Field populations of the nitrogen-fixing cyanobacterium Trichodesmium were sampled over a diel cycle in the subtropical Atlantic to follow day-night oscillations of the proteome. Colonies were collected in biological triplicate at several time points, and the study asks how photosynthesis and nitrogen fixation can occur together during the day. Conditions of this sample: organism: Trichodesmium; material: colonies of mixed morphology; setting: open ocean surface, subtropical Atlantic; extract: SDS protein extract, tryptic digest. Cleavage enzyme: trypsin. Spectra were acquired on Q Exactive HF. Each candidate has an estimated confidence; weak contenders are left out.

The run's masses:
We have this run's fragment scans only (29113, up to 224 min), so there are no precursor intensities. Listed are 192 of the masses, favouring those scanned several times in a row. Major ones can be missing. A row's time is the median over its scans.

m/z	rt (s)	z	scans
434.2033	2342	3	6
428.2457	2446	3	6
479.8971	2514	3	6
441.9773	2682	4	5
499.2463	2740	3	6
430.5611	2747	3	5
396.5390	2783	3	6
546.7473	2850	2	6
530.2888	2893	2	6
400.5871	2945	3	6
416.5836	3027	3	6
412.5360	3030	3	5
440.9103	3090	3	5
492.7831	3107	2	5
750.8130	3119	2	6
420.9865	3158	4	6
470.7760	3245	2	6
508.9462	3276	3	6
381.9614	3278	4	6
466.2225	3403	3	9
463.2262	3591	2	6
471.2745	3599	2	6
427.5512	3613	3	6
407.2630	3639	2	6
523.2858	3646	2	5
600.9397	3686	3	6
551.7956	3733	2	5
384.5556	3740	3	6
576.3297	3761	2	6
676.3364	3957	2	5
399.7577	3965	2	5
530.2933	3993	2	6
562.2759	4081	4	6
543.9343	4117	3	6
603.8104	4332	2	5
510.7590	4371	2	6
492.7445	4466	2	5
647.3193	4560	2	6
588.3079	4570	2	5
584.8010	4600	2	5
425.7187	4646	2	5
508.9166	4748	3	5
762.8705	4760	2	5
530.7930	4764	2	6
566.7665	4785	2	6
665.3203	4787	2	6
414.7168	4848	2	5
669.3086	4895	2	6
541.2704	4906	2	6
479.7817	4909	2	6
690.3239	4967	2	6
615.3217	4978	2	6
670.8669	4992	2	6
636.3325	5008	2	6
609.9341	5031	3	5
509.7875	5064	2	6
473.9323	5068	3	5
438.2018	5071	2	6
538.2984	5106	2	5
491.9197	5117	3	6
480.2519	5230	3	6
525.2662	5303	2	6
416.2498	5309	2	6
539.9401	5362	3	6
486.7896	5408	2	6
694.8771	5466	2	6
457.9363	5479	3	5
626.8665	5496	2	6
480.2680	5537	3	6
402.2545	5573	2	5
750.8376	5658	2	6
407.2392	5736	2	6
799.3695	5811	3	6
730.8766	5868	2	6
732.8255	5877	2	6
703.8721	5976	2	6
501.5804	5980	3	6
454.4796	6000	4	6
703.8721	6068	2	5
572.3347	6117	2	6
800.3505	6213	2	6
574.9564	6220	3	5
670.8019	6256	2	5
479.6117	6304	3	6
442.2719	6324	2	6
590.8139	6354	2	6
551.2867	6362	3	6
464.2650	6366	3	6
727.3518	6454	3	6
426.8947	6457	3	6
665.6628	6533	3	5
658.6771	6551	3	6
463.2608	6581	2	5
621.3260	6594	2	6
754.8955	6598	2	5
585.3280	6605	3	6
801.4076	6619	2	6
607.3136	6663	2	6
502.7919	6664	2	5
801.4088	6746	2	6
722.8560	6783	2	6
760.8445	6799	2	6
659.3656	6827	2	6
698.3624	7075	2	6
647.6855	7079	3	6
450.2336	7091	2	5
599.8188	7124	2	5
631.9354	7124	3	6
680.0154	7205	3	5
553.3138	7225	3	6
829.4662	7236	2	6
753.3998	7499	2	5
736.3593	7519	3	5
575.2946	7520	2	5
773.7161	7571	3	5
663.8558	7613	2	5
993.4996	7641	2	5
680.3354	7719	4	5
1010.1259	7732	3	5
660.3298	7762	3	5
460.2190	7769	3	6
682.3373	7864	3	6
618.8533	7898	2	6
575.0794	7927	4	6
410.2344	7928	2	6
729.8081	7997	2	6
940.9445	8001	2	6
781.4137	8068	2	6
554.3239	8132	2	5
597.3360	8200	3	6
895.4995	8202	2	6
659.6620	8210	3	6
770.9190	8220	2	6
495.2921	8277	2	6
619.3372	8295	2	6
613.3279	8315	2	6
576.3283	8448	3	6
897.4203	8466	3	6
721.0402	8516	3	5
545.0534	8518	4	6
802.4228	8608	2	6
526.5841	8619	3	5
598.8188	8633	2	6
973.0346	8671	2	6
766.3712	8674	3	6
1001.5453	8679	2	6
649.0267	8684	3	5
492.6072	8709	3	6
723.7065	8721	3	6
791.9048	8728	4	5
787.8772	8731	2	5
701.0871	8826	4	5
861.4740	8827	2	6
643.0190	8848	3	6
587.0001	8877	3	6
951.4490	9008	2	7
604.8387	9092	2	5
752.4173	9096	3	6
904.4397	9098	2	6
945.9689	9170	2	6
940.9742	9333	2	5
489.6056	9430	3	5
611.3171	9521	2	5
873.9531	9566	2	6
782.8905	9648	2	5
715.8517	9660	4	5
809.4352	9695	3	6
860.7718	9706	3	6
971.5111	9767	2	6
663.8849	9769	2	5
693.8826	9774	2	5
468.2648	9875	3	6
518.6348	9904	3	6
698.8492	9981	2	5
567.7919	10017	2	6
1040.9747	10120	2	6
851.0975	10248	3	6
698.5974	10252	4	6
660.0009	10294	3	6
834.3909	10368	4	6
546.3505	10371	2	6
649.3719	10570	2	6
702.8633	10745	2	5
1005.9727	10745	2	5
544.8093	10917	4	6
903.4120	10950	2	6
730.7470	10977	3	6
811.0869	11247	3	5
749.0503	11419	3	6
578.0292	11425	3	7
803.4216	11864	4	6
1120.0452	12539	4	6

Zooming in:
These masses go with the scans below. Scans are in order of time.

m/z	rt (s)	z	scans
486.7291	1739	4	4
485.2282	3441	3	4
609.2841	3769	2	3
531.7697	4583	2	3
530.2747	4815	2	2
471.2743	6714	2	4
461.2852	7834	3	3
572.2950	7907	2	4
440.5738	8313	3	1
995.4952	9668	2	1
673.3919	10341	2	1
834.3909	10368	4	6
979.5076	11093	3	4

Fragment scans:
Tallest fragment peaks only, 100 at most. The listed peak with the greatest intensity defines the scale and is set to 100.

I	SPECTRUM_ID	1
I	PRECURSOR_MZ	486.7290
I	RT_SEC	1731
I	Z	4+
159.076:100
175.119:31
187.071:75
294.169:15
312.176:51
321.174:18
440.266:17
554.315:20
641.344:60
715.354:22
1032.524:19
What each peak is:
175.119	y1 +R
312.176	y2 +H
440.266	y3 +K
554.315	y4 +N
641.344	y5 +S
321.174	y5++
1032.524	y8 +YDI
187.071	b2 +GE
159.076	a2
Candidate sequences:
#1 GESGGQTGHTYDISNKHR, 0.90

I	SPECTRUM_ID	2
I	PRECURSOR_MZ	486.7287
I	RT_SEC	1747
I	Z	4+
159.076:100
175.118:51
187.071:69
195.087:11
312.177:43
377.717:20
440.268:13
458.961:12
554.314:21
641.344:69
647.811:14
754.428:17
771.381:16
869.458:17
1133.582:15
Same precursor as scan 1 and at about the same time. Shared peaks include that scan's b2, y1, y2, y3, y4 and y5.
What each peak is:
175.118	y1 +R
312.177	y2 +H
440.268	y3 +K
554.314	y4 +N
641.344	y5 +S
754.428	y6 +I
377.717	y6++
869.458	y7 +D
1133.582	y9 +TY
187.071	b2 +GE
159.076	a2
195.087	int GH
Candidate sequences:
#1 GESGGQTGHTYDISNKHR, 0.99

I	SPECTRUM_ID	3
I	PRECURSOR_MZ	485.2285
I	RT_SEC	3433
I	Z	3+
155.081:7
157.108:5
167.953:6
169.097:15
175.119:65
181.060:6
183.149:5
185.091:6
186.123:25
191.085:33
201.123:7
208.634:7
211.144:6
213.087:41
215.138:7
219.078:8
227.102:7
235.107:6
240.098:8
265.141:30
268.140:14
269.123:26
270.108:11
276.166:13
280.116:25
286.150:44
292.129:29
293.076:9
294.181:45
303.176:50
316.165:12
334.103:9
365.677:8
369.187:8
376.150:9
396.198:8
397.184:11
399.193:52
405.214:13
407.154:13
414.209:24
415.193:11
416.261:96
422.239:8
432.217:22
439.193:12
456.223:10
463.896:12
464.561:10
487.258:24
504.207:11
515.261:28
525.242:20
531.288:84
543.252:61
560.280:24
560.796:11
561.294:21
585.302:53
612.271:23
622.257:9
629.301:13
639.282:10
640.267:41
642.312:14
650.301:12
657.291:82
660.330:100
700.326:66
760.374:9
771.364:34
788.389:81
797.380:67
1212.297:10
What each peak is:
294.181	y2 +FK
422.239	y3 +Q
585.302	y4 +Y
700.326	y5 +D
797.380	y6 +P
399.193	y6++
286.150	b2 +ER
415.193	b3 +E
543.252	b4 +Q
657.291	b5 +N
405.214	y3-NH3
268.140	b2-H2O
269.123	b2-NH3
397.184	b3-H2O
525.242	b4-H2O
639.282	b5-H2O
640.267	b5-NH3
629.301	a5
376.150	int PDY
396.198	int REQ-H2O
407.154	int DYQ
414.209	int REQ
439.193	int YQF
504.207	int PDYQ
Candidate sequences:
#1 EREQNPDYQFK, 0.99

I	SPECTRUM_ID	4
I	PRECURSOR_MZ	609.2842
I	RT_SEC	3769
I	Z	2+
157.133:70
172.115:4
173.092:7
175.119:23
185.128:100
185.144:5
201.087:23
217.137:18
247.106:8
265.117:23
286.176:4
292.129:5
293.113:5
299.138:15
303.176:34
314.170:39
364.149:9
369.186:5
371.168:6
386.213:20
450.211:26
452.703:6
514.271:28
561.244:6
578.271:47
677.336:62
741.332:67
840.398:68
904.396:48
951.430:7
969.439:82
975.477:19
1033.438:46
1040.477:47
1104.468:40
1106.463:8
What each peak is:
175.119	y1 +R
303.176	y3 +GA
450.211	y4 +M[Oxidation]
578.271	y5 +Q
741.332	y6 +Y
371.168	y6++
904.396	y7 +Y
452.703	y7++
1033.438	y8 +E
1104.468	y9 +A
185.128	b2 +IA
314.170	b3 +E
386.213	y4-CH4SO
514.271	y5-CH4SO
561.244	y5-NH3
677.336	y6-CH4SO
840.398	y7-CH4SO
969.439	y8-CH4SO
1040.477	y9-CH4SO
157.133	a2
286.176	a3
173.092	int AE-CO
201.087	int AE
265.117	int EY-CO
292.129	int YQ
293.113	int EY
364.149	int AEY
Candidate sequences:
#1 IAEYYQM[Oxidation]GAR, 0.99

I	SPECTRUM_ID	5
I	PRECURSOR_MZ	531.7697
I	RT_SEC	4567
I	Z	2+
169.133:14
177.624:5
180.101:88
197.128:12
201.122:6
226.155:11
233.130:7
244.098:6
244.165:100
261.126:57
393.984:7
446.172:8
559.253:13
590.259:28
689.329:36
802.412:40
What each peak is: none
Candidate sequences: unassigned

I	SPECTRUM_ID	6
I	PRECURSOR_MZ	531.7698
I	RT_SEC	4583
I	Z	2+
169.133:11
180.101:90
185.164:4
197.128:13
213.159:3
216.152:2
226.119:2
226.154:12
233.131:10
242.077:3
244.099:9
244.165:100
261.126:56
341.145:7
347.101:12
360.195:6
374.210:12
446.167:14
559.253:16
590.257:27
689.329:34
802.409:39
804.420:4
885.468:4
What each peak is: none
Candidate sequences: unassigned

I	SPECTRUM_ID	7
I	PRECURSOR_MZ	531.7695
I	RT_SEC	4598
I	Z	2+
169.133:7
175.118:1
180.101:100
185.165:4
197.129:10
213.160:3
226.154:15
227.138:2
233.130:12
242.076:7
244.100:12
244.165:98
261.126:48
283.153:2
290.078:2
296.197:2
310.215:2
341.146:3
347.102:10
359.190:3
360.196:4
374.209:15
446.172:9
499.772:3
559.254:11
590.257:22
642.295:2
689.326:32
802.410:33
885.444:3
What each peak is:
244.165	y2 +PK
359.190	y3 +D
590.257	y5 +GC[Propionamide]
689.326	y6 +V
802.410	y7 +I
261.126	b2 +IM[Oxidation]
374.209	b3 +I
226.154	y2-H2O
227.138	y2-NH3
885.444	y8-CH4SO
197.129	b2-CH4SO
233.130	a2
499.772	precursor-CH4SO++
185.165	int IV-CO
213.160	int IV
290.078	int C[Propionamide]D
347.102	int GC[Propionamide]D
360.196	int M[Oxidation]IV
446.172	int VGC[Propionamide]D
Candidate sequences:
#1 IM[Oxidation]IVGC[Propionamide]DPK, 0.75

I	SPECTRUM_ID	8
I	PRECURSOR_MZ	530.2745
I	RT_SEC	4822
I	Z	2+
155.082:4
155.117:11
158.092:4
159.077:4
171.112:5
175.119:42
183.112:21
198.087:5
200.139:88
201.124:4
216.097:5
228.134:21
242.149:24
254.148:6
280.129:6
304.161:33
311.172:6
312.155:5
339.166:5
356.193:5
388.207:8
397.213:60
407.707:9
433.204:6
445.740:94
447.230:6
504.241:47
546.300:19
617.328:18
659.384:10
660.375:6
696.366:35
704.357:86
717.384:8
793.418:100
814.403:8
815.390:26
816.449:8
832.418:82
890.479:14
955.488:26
What each peak is:
175.119	y1 +R
304.161	y2 +E
433.204	y3 +E
504.241	y4 +A
617.328	y5 +I
704.357	y6 +S
832.418	y7 +Q
228.134	b2 +NL
356.193	b3 +Q
158.092	y1-NH3
814.403	y7-H2O
815.390	y7-NH3
407.707	y7-H2O++
339.166	b3-NH3
200.139	a2
183.112	int SI-H2O
198.087	int QS-H2O
201.124	int SI
216.097	int QS
242.149	int LQ
Candidate sequences:
#1 NLQSIAEER, 0.99

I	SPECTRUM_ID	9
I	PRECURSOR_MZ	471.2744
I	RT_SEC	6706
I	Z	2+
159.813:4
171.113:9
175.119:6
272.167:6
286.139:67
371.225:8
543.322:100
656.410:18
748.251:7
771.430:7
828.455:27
What each peak is:
175.119	y1 +R
543.322	y5
272.167	y5++
656.410	y6 +L
771.430	y7 +D
828.455	y8 +G
171.113	b2 +LG
286.139	b3 +D
Candidate sequences:
#1 LGDLPGLTR, 0.99

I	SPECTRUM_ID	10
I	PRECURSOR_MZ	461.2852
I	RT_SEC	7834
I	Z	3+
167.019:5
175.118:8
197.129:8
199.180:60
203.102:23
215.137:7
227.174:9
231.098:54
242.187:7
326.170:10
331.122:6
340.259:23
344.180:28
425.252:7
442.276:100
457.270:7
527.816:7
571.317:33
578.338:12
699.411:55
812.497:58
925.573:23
What each peak is:
175.118	y1 +R
442.276	y4 +PGI
571.317	y5 +E
699.411	y6 +K
812.497	y7 +L
925.573	y8 +I
527.816	y9++ +E
578.338	y10++ +T
227.174	b2 +IL
425.252	y4-NH3
199.180	a2
197.129	int LT-H2O
203.102	int TE-CO
215.137	int LT
231.098	int TE
242.187	int LK
326.170	int LTE-H2O
344.180	int LTE
Candidate sequences:
#1 ILTEILKEPGIR, 0.99

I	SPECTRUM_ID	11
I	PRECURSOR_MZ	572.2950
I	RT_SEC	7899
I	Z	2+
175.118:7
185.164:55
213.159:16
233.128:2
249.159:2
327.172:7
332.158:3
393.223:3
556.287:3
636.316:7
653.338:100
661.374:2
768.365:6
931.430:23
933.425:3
What each peak is:
175.118	y1 +R
393.223	y3 +AF
556.287	y4 +Y
653.338	y5 +P
327.172	y5++
768.365	y6 +D
931.430	y7 +Y
213.159	b2 +VI
636.316	y5-NH3
185.164	a2
332.158	int PYA
Candidate sequences:
#1 VIYDPYAFR, 0.99

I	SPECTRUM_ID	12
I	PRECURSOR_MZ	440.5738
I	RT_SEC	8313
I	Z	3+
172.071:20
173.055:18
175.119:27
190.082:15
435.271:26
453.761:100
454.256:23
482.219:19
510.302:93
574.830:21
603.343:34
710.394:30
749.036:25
What each peak is:
175.119	y1 +R
453.761	y7++
510.302	y8++ +I
574.830	y9++ +E
172.071	b2 +NG
Candidate sequences:
#1 NGEITVREFVR, 0.85

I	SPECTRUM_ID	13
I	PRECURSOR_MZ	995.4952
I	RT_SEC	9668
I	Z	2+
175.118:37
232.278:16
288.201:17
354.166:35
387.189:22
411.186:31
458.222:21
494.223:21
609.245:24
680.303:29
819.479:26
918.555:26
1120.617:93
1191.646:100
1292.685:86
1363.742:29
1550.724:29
What each peak is:
175.118	y1 +R
819.479	y7
918.555	y8 +V
1120.617	y10 +SD
1191.646	y11 +A
1292.685	y12 +T
1363.742	y13 +A
354.166	b3 +[Gln->pyro-Glu]-QEL
411.186	b4 +G
494.223	b5-H2O
609.245	b6-H2O
387.189	int LGTD
Candidate sequences:
#1 [Gln->pyro-Glu]-QELGTDATASDVANLAFKR, 0.99

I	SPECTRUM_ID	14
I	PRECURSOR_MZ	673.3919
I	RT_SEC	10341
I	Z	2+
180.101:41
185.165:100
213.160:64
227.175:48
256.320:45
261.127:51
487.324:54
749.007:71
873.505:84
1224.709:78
What each peak is:
487.324	y4
873.505	y8
213.160	b2 +VI
185.165	a2
227.175	int II
261.127	int IM[Oxidation]
Candidate sequences:
#1 VIIM[Oxidation]SAIDNLIK, 0.90

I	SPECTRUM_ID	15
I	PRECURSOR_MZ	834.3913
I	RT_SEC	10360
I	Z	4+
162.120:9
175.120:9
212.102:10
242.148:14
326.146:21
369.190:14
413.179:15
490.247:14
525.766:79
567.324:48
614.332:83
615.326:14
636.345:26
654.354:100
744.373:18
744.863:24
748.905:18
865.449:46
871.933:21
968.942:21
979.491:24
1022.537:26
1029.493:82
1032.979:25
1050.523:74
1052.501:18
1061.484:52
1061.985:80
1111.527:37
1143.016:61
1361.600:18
What each peak is:
175.120	y1 +R
614.332	y4 +YYL
744.373	y11++
1032.979	y16++
1061.484	y17++ +G
1143.016	y18++ +Y
369.190	b3 +RPD
567.324	b5 +VV
654.354	b6 +S
865.449	b9 +PGG
979.491	b10 +N
490.247	b10++
1050.523	b11 +A
525.766	b11++
636.345	b6-H2O
1022.537	a11
212.102	int PGG
326.146	int PGGN
1061.985	y17++ iso1
Candidate sequences:
#1 RPDVVSPGGNAYGEEM[Oxidation]TATC[Carbamidomethyl]LRDLDYYLR, 0.90

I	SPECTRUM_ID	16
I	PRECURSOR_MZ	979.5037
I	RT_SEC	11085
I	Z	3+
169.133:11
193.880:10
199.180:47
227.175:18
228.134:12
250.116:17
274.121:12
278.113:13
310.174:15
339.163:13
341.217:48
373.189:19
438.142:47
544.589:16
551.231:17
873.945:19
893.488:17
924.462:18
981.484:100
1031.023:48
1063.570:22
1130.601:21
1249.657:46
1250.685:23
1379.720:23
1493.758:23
What each peak is:
310.174	y2 +YK
893.488	y8
1063.570	y10 +GI
1249.657	y11 +W
1493.758	y13 +DE
873.945	y16++ +GPV
924.462	y17++ +T
981.484	y19++ +GG
1031.023	y20++ +V
227.175	b2 +LI
341.217	b3 +N
199.180	a2
228.134	int IN
250.116	int NY-CO
274.121	int C[Carbamidomethyl]L
278.113	int NY
373.189	int C[Carbamidomethyl]LV
438.142	int NYC[Carbamidomethyl]
Candidate sequences:
#1 LINYC[Carbamidomethyl]LVVGGTGPVDEWGIAGAREVYK, 0.90

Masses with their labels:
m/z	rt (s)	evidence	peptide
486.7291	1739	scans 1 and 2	GESGGQTGHTYDISNKHR
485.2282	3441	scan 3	EREQNPDYQFK
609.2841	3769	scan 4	IAEYYQM[Oxidation]GAR
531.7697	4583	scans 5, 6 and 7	IM[Oxidation]IVGC[Propionamide]DPK (uncertain)
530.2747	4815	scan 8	NLQSIAEER
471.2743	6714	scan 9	LGDLPGLTR
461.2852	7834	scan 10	ILTEILKEPGIR
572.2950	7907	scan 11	VIYDPYAFR
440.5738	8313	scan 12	NGEITVREFVR
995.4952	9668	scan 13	[Gln->pyro-Glu]-QELGTDATASDVANLAFKR
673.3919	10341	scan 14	VIIM[Oxidation]SAIDNLIK
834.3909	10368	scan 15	RPDVVSPGGNAYGEEM[Oxidation]TATC[Carbamidomethyl]LRDLDYYLR
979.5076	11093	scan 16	LINYC[Carbamidomethyl]LVVGGTGPVDEWGIAGAREVYK